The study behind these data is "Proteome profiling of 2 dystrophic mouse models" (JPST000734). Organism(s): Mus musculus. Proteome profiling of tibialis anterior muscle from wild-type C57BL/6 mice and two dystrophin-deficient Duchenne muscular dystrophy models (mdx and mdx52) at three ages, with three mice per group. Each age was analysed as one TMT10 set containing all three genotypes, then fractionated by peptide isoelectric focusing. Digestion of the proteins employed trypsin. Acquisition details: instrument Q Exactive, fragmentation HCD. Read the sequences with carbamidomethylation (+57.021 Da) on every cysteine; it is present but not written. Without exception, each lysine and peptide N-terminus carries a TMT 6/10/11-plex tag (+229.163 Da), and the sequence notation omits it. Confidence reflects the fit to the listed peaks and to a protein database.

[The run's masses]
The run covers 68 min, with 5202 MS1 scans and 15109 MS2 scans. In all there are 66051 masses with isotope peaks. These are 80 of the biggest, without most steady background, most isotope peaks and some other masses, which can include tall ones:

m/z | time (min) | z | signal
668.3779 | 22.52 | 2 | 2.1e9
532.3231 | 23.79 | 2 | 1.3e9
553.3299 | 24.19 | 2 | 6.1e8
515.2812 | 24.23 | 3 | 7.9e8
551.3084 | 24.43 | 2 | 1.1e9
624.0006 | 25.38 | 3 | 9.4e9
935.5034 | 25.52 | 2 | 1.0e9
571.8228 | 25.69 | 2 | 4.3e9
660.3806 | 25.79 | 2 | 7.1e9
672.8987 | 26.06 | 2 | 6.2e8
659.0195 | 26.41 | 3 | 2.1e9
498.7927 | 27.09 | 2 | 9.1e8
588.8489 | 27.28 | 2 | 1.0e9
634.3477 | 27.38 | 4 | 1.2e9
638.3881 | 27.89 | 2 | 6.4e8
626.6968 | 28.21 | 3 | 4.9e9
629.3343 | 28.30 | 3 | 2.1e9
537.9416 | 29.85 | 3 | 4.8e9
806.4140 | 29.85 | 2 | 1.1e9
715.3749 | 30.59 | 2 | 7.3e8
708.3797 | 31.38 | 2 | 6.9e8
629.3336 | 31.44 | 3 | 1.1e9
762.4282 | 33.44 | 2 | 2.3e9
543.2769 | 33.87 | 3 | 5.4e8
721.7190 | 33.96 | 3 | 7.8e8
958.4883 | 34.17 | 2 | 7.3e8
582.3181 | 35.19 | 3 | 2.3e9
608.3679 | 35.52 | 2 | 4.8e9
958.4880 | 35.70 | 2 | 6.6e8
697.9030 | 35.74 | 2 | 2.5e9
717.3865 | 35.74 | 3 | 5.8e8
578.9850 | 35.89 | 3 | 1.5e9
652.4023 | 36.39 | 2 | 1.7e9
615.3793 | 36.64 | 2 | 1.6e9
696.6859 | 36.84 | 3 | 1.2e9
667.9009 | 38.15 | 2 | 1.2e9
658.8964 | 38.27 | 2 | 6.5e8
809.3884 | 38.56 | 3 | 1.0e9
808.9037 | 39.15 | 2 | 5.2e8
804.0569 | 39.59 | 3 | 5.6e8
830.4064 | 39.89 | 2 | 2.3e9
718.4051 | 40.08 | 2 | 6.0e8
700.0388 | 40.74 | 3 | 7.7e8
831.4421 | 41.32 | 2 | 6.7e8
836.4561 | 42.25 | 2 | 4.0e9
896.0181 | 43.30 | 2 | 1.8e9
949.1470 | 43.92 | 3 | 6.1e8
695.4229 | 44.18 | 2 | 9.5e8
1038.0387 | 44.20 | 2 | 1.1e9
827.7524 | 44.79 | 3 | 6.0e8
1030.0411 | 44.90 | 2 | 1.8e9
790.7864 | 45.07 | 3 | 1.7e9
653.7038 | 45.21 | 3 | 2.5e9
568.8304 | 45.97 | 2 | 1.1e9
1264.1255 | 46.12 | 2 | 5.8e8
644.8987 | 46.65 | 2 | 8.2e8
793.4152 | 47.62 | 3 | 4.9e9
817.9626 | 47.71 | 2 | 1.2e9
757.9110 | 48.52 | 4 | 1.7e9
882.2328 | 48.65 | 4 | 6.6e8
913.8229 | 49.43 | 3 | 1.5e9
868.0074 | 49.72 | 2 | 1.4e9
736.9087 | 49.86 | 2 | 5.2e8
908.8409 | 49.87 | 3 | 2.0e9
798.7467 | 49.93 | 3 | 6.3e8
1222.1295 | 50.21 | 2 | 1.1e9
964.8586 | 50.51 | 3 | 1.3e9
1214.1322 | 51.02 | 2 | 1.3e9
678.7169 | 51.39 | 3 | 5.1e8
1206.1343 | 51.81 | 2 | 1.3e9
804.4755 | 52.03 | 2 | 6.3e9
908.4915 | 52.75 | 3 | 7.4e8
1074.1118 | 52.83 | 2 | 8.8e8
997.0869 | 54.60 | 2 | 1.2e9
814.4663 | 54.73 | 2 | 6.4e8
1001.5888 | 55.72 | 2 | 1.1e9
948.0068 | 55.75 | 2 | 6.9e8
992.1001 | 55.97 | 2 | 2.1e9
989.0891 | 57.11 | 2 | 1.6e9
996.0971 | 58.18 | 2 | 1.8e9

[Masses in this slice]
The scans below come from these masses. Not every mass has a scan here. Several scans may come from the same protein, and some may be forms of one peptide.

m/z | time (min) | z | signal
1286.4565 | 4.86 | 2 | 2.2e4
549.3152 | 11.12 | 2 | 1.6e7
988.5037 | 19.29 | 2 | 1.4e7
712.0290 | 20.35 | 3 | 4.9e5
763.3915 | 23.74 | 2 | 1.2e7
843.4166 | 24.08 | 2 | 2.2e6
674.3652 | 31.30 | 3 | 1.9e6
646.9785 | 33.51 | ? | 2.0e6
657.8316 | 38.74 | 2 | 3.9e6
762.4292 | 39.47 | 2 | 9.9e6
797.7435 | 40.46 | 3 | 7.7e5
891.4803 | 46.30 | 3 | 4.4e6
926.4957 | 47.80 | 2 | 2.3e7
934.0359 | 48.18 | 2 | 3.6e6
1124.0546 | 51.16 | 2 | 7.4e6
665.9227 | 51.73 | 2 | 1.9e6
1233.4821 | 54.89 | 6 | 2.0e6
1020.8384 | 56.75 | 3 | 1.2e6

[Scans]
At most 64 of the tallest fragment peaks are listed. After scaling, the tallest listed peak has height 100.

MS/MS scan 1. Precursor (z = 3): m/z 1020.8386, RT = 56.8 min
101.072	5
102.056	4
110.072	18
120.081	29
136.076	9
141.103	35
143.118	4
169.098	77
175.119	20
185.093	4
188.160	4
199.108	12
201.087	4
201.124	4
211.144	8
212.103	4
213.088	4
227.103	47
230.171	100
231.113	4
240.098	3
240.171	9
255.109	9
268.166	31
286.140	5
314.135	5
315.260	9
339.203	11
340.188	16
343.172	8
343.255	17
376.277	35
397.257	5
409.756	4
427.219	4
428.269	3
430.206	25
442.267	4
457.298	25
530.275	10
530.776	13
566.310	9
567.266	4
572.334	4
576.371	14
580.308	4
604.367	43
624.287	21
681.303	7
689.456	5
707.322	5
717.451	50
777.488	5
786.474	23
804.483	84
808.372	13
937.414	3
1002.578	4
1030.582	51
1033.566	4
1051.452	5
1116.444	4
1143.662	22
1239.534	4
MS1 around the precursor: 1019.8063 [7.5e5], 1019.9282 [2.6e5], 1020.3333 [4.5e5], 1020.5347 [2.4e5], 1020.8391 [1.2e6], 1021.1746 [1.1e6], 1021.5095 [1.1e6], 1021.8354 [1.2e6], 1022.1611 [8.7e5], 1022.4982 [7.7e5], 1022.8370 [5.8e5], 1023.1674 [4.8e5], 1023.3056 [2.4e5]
Rank 1: LNFLSPELPAVAEFSTNETM(ox)GHSAD(-h2o)R
Assignment confidence: 0.35
From: Trifunctional enzyme subunit beta, mitochondrial (Hadhb, Q99JY0), if the peptide is right
Assigned peaks:
- whole tag, 230.171
- b5, 804.483
- int. PA, 169.098
- b7, 1030.582
- b4, 717.451
- int. PE, 227.103
- b3, 604.367
- int. PA-CO, 141.103
- int. PAV, 268.166
- F immonium, 120.081
- b2, 457.298
- y4, 430.206
- b5-H2O, 786.474
- b8, 1143.662
- y6, 624.287
- y1, 175.119
- H immonium, 110.072
- b1, 343.255
- int. PEL, 340.188
- a3, 576.371
- y8-CH4SO, 808.372
- int. PE-CO, 199.108
- int. PAVA, 339.203
- y2-NH3, 255.109
- a1, 315.260
- y3, 343.172
- int. LP, 211.144
- int. SPE, 314.135
- y7-CH4SO, 707.322
- a4, 689.456
- y10-CH4SO, 1051.452
- a7, 1002.578
- y12-CH4SO, 1239.534
- E immonium, 102.056
- int. SP, 185.093
- int. AE, 201.087
- y5, 567.266
- int. LS, 201.124
- int. LSPE, 427.219
- y9-CH4SO, 937.414

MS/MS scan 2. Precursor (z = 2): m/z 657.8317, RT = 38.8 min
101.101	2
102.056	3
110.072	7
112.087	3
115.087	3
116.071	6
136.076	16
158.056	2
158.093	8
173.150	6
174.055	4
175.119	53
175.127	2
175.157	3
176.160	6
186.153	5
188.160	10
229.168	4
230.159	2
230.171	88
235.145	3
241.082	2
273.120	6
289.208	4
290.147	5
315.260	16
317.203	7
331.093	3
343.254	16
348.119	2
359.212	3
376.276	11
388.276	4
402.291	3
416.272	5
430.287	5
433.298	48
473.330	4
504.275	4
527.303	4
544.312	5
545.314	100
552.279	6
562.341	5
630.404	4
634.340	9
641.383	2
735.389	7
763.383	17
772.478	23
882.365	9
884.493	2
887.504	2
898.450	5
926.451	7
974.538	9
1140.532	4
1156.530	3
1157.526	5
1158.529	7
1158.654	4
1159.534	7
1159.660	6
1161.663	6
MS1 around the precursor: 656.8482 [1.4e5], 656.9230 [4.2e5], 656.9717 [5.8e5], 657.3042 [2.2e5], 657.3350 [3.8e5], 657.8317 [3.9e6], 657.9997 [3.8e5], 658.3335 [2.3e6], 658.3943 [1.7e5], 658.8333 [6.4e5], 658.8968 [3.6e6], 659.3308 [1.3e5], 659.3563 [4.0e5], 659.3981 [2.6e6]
Rank 1: SVW(diox)EYVDR
Assignment confidence: 0.90
From: Myotubularin-related protein 5 (Sbf1, Q6ZPE2)
Assigned peaks:
- whole tag, 230.171
- y1, 175.119
- b4, 763.383
- Y immonium, 136.076
- b3, 634.340
- y6-NH3, 882.365
- y1-NH3, 158.093
- a4, 735.389
- b5, 926.451
- b1, 317.203
- y2-NH3, 273.120
- y4, 552.279
- a5, 898.450
- b2, 416.272
- y2, 290.147
- a2, 388.276
- a1, 289.208
- R-NH3 immonium, 112.087
- E immonium, 102.056

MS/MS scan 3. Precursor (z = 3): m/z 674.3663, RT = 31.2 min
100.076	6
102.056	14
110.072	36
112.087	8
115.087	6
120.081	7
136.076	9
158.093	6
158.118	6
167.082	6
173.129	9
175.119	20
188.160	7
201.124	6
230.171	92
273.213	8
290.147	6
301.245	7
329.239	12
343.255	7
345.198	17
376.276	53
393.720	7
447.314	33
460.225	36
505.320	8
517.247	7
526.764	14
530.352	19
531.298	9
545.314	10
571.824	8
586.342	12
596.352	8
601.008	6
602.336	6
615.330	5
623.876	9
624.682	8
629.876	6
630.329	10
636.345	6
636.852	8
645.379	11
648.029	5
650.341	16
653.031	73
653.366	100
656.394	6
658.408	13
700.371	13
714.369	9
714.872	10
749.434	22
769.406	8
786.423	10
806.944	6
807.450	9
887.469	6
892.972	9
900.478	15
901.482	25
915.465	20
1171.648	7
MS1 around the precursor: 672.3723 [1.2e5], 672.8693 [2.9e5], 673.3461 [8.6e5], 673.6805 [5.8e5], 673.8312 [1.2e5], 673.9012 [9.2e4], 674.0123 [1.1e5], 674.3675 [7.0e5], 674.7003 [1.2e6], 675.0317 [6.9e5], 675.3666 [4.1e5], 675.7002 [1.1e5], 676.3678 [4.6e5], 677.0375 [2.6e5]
Rank 1: DN(deam)GIRPSSLEQM(ox)AK
Assignment confidence: 0.99
From: Trifunctional enzyme subunit beta, mitochondrial (Hadhb, Q99JY0)
Assigned peaks:
- prec-CH4SO³⁺ M+1, 653.366
- whole tag, 230.171
- prec-CH4SO³⁺, 653.031
- y1, 376.276
- b2, 460.225
- y2, 447.314
- y3-CH4SO, 530.352
- b1, 345.198
- b10²⁺, 650.341
- E immonium, 102.056
- y4-CH4SO, 658.408
- b4, 630.329
- b11²⁺ M+1, 714.872
- b11²⁺, 714.369
- b5-NH3, 769.406
- R-NH3 immonium, 112.087
- b5²⁺, 393.720
- b3, 517.247
- y9-CH4SO, 1171.648
- a4, 602.336

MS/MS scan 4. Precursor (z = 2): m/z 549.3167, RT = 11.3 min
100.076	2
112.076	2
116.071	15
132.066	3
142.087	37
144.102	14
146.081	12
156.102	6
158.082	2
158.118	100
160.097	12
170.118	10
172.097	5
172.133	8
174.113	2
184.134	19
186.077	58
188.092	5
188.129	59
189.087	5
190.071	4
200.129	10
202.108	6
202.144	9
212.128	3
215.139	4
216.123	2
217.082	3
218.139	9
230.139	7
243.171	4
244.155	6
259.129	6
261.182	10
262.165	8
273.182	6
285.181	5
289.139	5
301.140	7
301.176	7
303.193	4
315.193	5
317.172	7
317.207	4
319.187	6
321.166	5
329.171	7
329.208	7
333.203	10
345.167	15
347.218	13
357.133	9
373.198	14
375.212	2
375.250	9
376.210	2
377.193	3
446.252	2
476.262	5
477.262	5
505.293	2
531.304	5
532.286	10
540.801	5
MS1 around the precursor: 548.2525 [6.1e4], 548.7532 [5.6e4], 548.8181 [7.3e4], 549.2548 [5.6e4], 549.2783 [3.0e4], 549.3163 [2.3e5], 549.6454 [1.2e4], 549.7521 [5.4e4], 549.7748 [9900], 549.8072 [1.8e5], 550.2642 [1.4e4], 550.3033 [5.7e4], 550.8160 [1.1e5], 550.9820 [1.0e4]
Rank 1: not identified

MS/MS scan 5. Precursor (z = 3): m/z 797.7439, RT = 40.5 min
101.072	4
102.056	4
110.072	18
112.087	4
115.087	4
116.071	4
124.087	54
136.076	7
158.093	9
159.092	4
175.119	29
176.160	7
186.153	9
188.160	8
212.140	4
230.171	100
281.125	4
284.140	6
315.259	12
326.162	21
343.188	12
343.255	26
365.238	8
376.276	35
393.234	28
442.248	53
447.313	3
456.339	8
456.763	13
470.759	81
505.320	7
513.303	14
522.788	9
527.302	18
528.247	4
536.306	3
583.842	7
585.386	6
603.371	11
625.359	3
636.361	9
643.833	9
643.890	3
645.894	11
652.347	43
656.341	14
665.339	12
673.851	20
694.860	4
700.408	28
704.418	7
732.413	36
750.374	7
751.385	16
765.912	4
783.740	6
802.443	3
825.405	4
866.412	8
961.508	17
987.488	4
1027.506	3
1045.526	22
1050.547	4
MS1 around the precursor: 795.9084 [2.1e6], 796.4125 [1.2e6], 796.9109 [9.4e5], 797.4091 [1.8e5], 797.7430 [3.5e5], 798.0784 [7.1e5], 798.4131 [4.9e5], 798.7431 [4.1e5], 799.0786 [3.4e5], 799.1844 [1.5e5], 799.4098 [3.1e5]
Rank 1: LIEDTEDWRPRTGTTQ(deam)SR
Assignment confidence: 0.65
Could also be: YPIEHGVVTNWDDMEK, 0.10
From: PDZ and LIM domain protein 5 (Pdlim5, Q8CI51), if the peptide is right
Assigned peaks, assuming the first:
- whole tag, 230.171
- y1, 175.119
- b4, 700.408
- b1, 343.255
- b7, 1045.526
- y11²⁺, 673.851
- a1, 315.259
- y11-NH3²⁺, 665.339
- y1-NH3, 158.093
- b2, 456.339
- b3, 585.386
- y9-NH3, 987.488
- W immonium, 159.092
- E immonium, 102.056
- R-NH3 immonium, 112.087

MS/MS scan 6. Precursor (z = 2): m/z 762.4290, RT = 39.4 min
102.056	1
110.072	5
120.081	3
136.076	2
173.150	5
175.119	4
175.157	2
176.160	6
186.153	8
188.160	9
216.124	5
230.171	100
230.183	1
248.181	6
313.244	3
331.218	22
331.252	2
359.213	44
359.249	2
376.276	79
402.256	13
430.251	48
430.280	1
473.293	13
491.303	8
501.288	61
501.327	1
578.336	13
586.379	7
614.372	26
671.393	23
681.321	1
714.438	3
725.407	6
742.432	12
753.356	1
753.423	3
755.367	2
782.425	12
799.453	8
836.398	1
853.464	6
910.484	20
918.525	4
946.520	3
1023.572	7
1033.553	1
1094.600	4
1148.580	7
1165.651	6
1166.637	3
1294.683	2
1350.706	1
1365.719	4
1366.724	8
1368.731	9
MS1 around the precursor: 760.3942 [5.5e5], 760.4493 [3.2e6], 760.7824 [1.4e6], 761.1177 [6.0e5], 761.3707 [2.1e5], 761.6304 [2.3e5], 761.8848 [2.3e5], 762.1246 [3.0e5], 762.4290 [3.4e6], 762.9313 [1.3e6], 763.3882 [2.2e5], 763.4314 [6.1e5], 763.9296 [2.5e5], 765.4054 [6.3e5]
Rank 1: EAALGAGFSDK
Assignment confidence: 0.99
From: Trifunctional enzyme subunit beta, mitochondrial (Hadhb, Q99JY0)
Assigned peaks:
- whole tag, 230.171
- y1, 376.276
- b3, 501.288
- b2, 430.251
- b1, 359.213
- b4, 614.372
- b5, 671.393
- a1, 331.218
- y7, 910.484
- y3, 578.336
- a3, 473.293
- a2, 402.256
- y5, 782.425
- b6, 742.432
- b7, 799.453
- y2, 491.303
- b10, 1148.580
- a4, 586.379
- y8, 1023.572
- y6, 853.464
- y4, 725.407
- y10, 1165.651
- y9, 1094.600
- a8, 918.525
- a6, 714.438
- b8, 946.520
- F immonium, 120.081
- prec-H2O²⁺, 753.423
- y1-NH3, 359.249
- E immonium, 102.056
- b9, 1033.553

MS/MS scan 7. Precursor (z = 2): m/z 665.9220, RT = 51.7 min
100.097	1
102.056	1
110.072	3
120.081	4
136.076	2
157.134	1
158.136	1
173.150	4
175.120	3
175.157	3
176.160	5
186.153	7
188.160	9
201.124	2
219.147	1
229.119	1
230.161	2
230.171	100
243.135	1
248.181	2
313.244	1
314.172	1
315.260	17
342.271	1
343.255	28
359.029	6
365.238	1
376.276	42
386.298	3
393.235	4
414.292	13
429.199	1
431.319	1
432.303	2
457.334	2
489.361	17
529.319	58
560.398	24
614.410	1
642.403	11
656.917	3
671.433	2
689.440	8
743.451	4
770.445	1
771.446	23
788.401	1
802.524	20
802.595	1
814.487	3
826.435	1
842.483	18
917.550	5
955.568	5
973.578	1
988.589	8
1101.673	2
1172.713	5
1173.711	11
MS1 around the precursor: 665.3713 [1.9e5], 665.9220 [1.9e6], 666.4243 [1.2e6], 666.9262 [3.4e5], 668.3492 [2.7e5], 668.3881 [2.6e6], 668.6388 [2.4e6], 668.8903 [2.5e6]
Rank 1: LADLEALK
Assignment confidence: 0.50
Could also be: IADIEALK, 0.50
From: Ubiquitin carboxyl-terminal hydrolase 34 (Usp34, Q6ZQ93) (or a close relative)
Assigned peaks, assuming the first:
- whole tag, 230.171
- b3, 529.319
- y1, 376.276
- b1, 343.255
- y3, 560.398
- b5, 771.446
- y5, 802.524
- b6, 842.483
- a1, 315.260
- y2, 489.361
- b2, 414.292
- b4, 642.403
- y7, 988.589
- y4, 689.440
- b7, 955.568
- y6, 917.550
- a5, 743.451
- a2, 386.298
- prec-H2O²⁺, 656.917
- a6, 814.487
- int. DL-CO, 201.124
- y4-H2O, 671.433
- E immonium, 102.056
- int. LEA, 314.172
- int. ADLE, 429.199
- a4, 614.410
- int. DL, 229.119
- int. LE, 243.135

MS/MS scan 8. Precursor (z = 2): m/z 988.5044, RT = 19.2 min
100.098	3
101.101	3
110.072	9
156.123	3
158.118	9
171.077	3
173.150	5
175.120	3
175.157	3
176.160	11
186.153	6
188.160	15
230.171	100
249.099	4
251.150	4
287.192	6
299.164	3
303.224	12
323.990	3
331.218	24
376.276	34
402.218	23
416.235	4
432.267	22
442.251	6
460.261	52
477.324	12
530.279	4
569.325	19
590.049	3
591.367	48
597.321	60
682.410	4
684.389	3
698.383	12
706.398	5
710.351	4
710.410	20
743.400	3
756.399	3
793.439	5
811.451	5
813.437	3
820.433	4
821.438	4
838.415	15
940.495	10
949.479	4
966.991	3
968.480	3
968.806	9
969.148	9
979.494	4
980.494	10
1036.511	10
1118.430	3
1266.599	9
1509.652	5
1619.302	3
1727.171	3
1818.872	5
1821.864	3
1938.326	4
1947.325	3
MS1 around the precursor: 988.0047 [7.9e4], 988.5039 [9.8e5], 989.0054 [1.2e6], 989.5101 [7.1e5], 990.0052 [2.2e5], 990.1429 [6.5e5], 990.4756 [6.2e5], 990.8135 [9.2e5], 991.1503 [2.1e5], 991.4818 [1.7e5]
Rank 1: TEHLTESENDNTK
Assignment confidence: 0.99
From: PDZ and LIM domain protein 5 (Pdlim5, Q8CI51)
Assigned peaks:
- whole tag, 230.171
- b3, 597.321
- b2, 460.261
- y3, 591.367
- y1, 376.276
- b1, 331.218
- a2, 432.267
- b4, 710.410
- a3, 569.325
- a1, 303.224
- y2, 477.324
- b6, 940.495
- y7, 1036.511
- y9, 1266.599
- H immonium, 110.072
- b2-H2O, 442.251
- b5-H2O, 793.439
- y4, 706.398
- b5, 811.451
- y6, 949.479
- y5 M+1, 821.438
- y5, 820.433
- int. HL, 251.150
- a4, 682.410
- prec-H2O²⁺, 979.494

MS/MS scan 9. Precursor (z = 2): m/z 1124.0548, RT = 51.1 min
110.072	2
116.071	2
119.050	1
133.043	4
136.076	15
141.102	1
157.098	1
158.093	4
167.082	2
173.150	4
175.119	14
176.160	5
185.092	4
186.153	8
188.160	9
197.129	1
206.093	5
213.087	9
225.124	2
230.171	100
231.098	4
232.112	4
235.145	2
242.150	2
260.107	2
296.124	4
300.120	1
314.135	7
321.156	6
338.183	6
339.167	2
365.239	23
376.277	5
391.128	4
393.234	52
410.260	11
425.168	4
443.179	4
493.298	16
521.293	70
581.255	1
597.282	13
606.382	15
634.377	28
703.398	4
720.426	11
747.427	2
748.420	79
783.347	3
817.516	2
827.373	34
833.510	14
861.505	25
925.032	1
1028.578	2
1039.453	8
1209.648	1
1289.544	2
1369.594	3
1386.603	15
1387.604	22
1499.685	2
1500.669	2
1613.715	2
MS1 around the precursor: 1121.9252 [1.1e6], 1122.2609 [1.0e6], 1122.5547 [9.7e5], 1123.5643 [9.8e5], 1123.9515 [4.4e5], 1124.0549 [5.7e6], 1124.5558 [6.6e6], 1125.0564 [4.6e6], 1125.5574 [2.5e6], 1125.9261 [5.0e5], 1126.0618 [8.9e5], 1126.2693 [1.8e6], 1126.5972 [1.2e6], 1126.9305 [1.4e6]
Rank 1: YQLNLPSYPDTECVYR
Assignment confidence: 0.99
From: NAD(P)H-hydrate epimerase (Naxe, Q8K4Z3)
Assigned peaks:
- whole tag, 230.171
- b4, 748.420
- b2, 521.293
- b1, 393.234
- y6, 827.373
- b3, 634.377
- b5, 861.505
- a1, 365.239
- y11 M+1, 1387.604
- a2, 493.298
- a3, 606.382
- Y immonium, 136.076
- y11, 1386.603
- a5, 833.510
- y1, 175.119
- y4, 597.282
- a4, 720.426
- int. PD, 213.087
- y8, 1039.453
- int. PDT, 314.135
- y2, 338.183
- y2-NH3, 321.156
- int. PDTE, 443.179
- int. TEC, 391.128
- y1-NH3, 158.093
- int. PS, 185.092
- int. PDT-H2O, 296.124
- int. CV-CO, 232.112
- C(cam) immonium, 133.043
- int. TE, 231.098
- int. CV, 260.107
- int. PS-H2O, 167.082
- int. QL, 242.150
- y10, 1289.544
- y12, 1499.685
- y13, 1613.715
- int. PS-CO, 157.098

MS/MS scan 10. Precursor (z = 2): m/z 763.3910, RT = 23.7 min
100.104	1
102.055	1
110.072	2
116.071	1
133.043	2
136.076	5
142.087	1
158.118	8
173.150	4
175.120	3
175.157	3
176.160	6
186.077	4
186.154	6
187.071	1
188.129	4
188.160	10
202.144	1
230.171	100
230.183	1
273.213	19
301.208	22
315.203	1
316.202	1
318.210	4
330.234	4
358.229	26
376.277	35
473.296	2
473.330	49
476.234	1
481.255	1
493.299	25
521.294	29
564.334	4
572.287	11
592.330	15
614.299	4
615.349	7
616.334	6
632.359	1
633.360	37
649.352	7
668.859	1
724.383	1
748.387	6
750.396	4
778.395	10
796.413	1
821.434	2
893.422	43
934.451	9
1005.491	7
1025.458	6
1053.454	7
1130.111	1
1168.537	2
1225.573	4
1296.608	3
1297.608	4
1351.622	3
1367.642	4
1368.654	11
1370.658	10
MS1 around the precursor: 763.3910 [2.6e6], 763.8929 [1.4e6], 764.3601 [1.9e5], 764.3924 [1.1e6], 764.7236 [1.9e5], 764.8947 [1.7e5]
Rank 1: AGYAGEDCPK
Assignment confidence: 0.99
From: Actin-like protein 6A (Actl6a, Q9Z2N8) (or a close relative)
Assigned peaks:
- whole tag, 230.171
- y2, 473.330
- b7, 893.422
- y3, 633.360
- y1, 376.277
- b3, 521.294
- b2, 358.229
- a3, 493.299
- b1, 301.208
- a1, 273.213
- b4, 592.330
- b6, 778.395
- y6, 934.451
- b8, 1053.454
- y7, 1005.491
- y3-H2O, 615.349
- b5, 649.352
- y4, 748.387
- y3-NH3, 616.334
- a8, 1025.458
- Y immonium, 136.076
- a6, 750.396
- y9, 1225.573
- a2, 330.234
- a4, 564.334
- C(cam) immonium, 133.043
- int. GE, 187.071
- E immonium, 102.055

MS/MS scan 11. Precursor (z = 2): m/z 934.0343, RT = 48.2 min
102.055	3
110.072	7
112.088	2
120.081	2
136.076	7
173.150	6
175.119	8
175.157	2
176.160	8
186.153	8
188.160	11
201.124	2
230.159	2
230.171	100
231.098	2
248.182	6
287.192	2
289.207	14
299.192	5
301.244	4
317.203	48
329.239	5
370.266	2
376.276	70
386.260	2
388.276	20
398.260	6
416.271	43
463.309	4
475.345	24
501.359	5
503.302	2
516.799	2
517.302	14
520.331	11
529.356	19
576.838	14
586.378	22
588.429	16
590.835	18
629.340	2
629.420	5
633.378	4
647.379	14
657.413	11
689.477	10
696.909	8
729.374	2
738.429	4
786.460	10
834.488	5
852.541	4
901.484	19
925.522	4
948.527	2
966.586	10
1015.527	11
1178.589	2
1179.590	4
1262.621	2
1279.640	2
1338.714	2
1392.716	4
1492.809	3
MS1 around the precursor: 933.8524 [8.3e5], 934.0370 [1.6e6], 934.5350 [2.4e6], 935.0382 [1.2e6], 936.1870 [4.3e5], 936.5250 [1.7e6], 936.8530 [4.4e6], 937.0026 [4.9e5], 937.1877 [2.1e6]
Rank 1: SVLGAEDNYTLVK
Assignment confidence: 0.99
From: Methionine--tRNA ligase, cytoplasmic (Mars1, Q68FL6)
Assigned peaks:
- whole tag, 230.171
- y1, 376.276
- b1, 317.203
- b2, 416.271
- y2, 475.345
- b4, 586.378
- a2, 388.276
- b3, 529.356
- b7, 901.484
- y3, 588.429
- a1, 289.207
- b8, 1015.527
- b5, 657.413
- y4, 689.477
- y6, 966.586
- b6, 786.460
- Y immonium, 136.076
- b2-H2O, 398.260
- a5, 629.420
- a3, 501.359
- y5, 852.541
- prec-NH3²⁺, 925.522
- b11, 1392.716
- E immonium, 102.055
- b10, 1279.640
- y10, 1338.714
- b9, 1178.589
- b10-NH3, 1262.621

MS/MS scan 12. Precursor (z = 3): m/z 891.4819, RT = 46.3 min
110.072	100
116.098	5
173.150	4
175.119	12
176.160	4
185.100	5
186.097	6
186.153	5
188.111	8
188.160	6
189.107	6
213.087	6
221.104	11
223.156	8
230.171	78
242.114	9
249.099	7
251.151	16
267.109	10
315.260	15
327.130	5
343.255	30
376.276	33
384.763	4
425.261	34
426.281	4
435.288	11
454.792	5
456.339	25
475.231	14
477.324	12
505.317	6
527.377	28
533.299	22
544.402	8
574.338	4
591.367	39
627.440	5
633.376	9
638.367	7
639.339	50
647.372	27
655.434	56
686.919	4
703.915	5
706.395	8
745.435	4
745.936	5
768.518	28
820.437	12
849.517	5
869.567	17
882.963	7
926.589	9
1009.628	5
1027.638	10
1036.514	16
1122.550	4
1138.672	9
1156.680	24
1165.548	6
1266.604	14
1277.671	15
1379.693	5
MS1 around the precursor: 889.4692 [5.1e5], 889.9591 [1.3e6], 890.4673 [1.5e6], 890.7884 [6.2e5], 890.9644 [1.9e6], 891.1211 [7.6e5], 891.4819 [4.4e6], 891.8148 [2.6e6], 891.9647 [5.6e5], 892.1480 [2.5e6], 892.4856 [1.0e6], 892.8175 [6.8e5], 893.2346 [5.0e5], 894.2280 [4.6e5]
Compared with scan 8, the neutral mass is about 696.43 Da heavier. Shared peaks include scan 8's y1, y2, y3, y4, y5, y7 and y9. Moved by the same mass: scan 8's b1 to 1027.638 (b8 here), b2 to 1156.680 (b9 here).
Rank 1: ILAQITGTEHLTESENDNTK
Assignment confidence: 0.99
From: PDZ and LIM domain protein 5 (Pdlim5, Q8CI51)
Assigned peaks:
- H immonium, 110.072
- whole tag, 230.171
- b4, 655.434
- y3, 591.367
- y1, 376.276
- b1, 343.255
- b3, 527.377
- b5, 768.518
- b10²⁺, 647.372
- b2, 456.339
- b9, 1156.680
- b6, 869.567
- int. HL, 251.151
- y7, 1036.514
- a1, 315.260
- y9, 1266.604
- y2, 477.324
- y5, 820.437
- int. EH, 267.109
- b8, 1027.638
- b9-H2O, 1138.672
- b7, 926.589
- int. HL-CO, 223.156
- y4, 706.395
- b10-H2O²⁺, 638.367
- int. EH-H2O, 249.099
- y8, 1165.548
- a4, 627.440
- b12-H2O²⁺ M+1, 745.936
- y10, 1379.693
- b11²⁺, 703.915
- b8-H2O, 1009.628
- b12-H2O²⁺, 745.435
- y3-NH3, 574.338

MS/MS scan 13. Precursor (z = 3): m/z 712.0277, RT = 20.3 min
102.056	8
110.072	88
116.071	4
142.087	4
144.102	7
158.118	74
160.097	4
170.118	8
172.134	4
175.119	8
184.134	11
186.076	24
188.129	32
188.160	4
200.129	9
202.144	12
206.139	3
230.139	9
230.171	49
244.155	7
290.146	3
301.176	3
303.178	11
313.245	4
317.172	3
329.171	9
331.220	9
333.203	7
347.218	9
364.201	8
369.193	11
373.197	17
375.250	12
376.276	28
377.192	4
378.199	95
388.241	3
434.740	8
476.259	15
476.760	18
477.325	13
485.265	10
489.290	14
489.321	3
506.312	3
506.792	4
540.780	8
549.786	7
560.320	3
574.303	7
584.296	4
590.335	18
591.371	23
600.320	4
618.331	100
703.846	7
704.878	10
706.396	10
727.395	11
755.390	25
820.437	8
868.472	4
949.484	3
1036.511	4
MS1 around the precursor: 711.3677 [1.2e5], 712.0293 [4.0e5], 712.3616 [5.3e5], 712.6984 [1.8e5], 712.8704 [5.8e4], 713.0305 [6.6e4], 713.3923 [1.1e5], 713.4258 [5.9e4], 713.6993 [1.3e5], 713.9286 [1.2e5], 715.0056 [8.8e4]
Relative to scan 8, this peptide measures about 158.07 Da heavier. Shared peaks include scan 8's b1, y1, y2, y3, y4, y5, y6 and y7. Moved by the same mass: that scan's b2 to 618.331 (b4 here), b3 to 755.390 (b5 here), b4 to 868.472 (b6 here).
Rank 1: TGTEHLTESENDNTK
Assignment confidence: 0.99
From: PDZ and LIM domain protein 5 (Pdlim5, Q8CI51)
Assigned peaks:
- b4, 618.331
- b5²⁺, 378.199
- H immonium, 110.072
- whole tag, 230.171
- y1, 376.276
- b5, 755.390
- y3, 591.371
- b7-H2O²⁺ M+1, 476.760
- a4, 590.335
- b7-H2O²⁺, 476.259
- b3, 489.290
- y2, 477.325
- a5, 727.395
- b5-H2O²⁺, 369.193
- y4, 706.396
- b7²⁺, 485.265
- b1, 331.220
- b8-H2O²⁺, 540.780
- y5, 820.437
- b6²⁺, 434.740
- E immonium, 102.056
- b8²⁺, 549.786
- b6, 868.472
- y7, 1036.511
- b9-H2O²⁺, 584.296
- b4-H2O, 600.320
- y6, 949.484
- b2, 388.241

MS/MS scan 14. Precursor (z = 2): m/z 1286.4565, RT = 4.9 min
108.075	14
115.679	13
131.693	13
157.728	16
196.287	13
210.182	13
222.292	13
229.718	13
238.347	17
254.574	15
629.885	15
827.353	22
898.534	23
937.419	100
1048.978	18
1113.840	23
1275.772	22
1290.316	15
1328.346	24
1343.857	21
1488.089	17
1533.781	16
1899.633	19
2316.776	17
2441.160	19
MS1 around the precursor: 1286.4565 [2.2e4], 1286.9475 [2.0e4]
Rank 1: no peptide assigned

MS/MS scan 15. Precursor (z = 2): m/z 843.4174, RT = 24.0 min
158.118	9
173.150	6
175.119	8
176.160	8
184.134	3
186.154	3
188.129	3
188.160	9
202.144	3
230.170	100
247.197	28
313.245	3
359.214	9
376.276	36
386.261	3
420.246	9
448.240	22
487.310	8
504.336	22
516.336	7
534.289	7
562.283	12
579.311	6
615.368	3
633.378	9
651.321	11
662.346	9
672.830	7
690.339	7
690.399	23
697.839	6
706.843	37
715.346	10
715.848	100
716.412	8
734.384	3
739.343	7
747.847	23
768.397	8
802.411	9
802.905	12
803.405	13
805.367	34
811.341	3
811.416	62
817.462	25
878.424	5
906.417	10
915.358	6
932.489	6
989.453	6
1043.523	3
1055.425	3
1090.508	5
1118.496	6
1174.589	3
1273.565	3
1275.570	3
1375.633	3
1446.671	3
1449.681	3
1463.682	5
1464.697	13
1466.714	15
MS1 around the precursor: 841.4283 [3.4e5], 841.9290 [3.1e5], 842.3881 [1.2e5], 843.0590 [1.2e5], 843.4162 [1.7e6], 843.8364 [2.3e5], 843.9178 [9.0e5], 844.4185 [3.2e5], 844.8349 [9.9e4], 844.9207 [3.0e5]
Rank 1: W(diox)NQDTM(ox)EQK
Assignment confidence: 0.90
From: Splicing factor 1 (Sf1, Q64213)
Assigned peaks:
- whole tag, 230.170
- prec-CH4SO²⁺, 811.416
- y1, 376.276
- b4, 805.367
- y5-CH4SO, 817.462
- y2, 504.336
- b1, 448.240
- b2, 562.283
- b5, 906.417
- a1, 420.246
- y3, 633.378
- a3, 662.346
- y4-CH4SO, 716.412
- y2-NH3, 487.310
- b3, 690.339
- a2, 534.289
- b7-CH4SO, 1118.496
- y6-CH4SO, 932.489
- b6-CH4SO, 989.453
- a5, 878.424
- y3-H2O, 615.368
- y8-CH4SO, 1174.589

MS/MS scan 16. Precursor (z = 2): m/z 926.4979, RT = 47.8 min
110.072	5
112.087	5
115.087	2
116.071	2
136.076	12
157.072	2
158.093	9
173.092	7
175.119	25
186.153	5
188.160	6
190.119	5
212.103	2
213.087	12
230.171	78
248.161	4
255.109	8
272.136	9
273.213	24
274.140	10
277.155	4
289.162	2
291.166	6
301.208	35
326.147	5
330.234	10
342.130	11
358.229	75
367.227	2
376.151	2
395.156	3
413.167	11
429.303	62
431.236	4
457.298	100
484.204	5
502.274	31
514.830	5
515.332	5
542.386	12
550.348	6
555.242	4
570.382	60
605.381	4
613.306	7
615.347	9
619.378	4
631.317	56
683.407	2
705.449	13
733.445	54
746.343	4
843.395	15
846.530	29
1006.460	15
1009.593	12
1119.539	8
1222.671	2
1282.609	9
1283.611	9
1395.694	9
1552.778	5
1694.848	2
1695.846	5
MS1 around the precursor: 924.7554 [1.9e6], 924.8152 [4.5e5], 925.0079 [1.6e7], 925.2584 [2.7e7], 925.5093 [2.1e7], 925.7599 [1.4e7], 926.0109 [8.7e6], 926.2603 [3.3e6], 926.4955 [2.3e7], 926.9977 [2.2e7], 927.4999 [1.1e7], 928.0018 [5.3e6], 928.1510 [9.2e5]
Rank 1: AGVIYIYPDEAAANR
Assignment confidence: 0.99
From: AMP deaminase 1 (Ampd1, Q3V1D3)
Assigned peaks:
- b3, 457.298
- whole tag, 230.171
- b2, 358.229
- a3, 429.303
- b4, 570.382
- y6, 631.317
- b5, 733.445
- b1, 301.208
- y5, 502.274
- b6, 846.530
- y1, 175.119
- a1, 273.213
- y8, 843.395
- y9, 1006.460
- a5, 705.449
- int. PD, 213.087
- Y immonium, 136.076
- b7, 1009.593
- a4, 542.386
- int. PDE, 342.130
- int. PDEA, 413.167
- a2, 330.234
- y1-NH3, 158.093
- y12, 1395.694
- y2-NH3, 272.136
- y11 M+1, 1283.611
- y11, 1282.609
- y10, 1119.539
- y6-H2O, 613.306
- int. PDEAA, 484.204
- R-NH3 immonium, 112.087
- int. IY, 277.155
- y7, 746.343
- int. PDEAAA, 555.242
- y4, 431.236
- y2, 289.162
- int. YPD, 376.151

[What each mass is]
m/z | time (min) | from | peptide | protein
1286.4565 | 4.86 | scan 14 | not assigned | -
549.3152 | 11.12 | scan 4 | not assigned | -
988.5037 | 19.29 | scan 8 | TEHLTESENDNTK | Pdlim5
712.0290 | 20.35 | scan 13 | TGTEHLTESENDNTK | Pdlim5
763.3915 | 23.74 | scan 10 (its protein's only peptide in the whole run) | AGYAGEDCPK | Actl6a (or a close relative) (rests on one peptide)
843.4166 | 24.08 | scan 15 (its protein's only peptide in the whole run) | W(diox)NQDTM(ox)EQK | Sf1 (rests on one peptide)
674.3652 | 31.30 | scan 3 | DN(deam)GIRPSSLEQM(ox)AK | Hadhb
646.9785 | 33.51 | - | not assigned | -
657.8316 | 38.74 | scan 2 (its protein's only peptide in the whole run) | SVW(diox)EYVDR | Sbf1 (rests on one peptide)
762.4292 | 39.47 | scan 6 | EAALGAGFSDK | Hadhb
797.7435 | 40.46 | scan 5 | LIEDTEDWRPRTGTTQ(deam)SR (uncertain) | Pdlim5, if the peptide is right
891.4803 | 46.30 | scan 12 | ILAQITGTEHLTESENDNTK | Pdlim5
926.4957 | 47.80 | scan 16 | AGVIYIYPDEAAANR | Ampd1
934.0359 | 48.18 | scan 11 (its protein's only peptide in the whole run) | SVLGAEDNYTLVK | Mars1 (rests on one peptide)
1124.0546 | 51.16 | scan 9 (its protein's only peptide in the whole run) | YQLNLPSYPDTECVYR | Naxe (rests on one peptide)
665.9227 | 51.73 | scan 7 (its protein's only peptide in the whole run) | LADLEALK (I or L uncertain) | Usp34 (or a close relative) (rests on one peptide)
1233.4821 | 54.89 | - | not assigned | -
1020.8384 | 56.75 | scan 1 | LNFLSPELPAVAEFSTNETM(ox)GHSAD(-h2o)R (only a guess) | Hadhb, if the peptide is right

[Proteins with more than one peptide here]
- Scans 3 and 6: 2 peptides of Trifunctional enzyme subunit beta, mitochondrial (Hadhb, Q99JY0). These scans cover residues 119-129 and 279-292 of its 475 residues. Scan 1 may belong here too.
- Scans 8, 12 and 13: 3 peptides of PDZ and LIM domain protein 5 (Pdlim5, Q8CI51). These scans cover residues 285-304 of its 591 residues. Scan 5 may belong here too.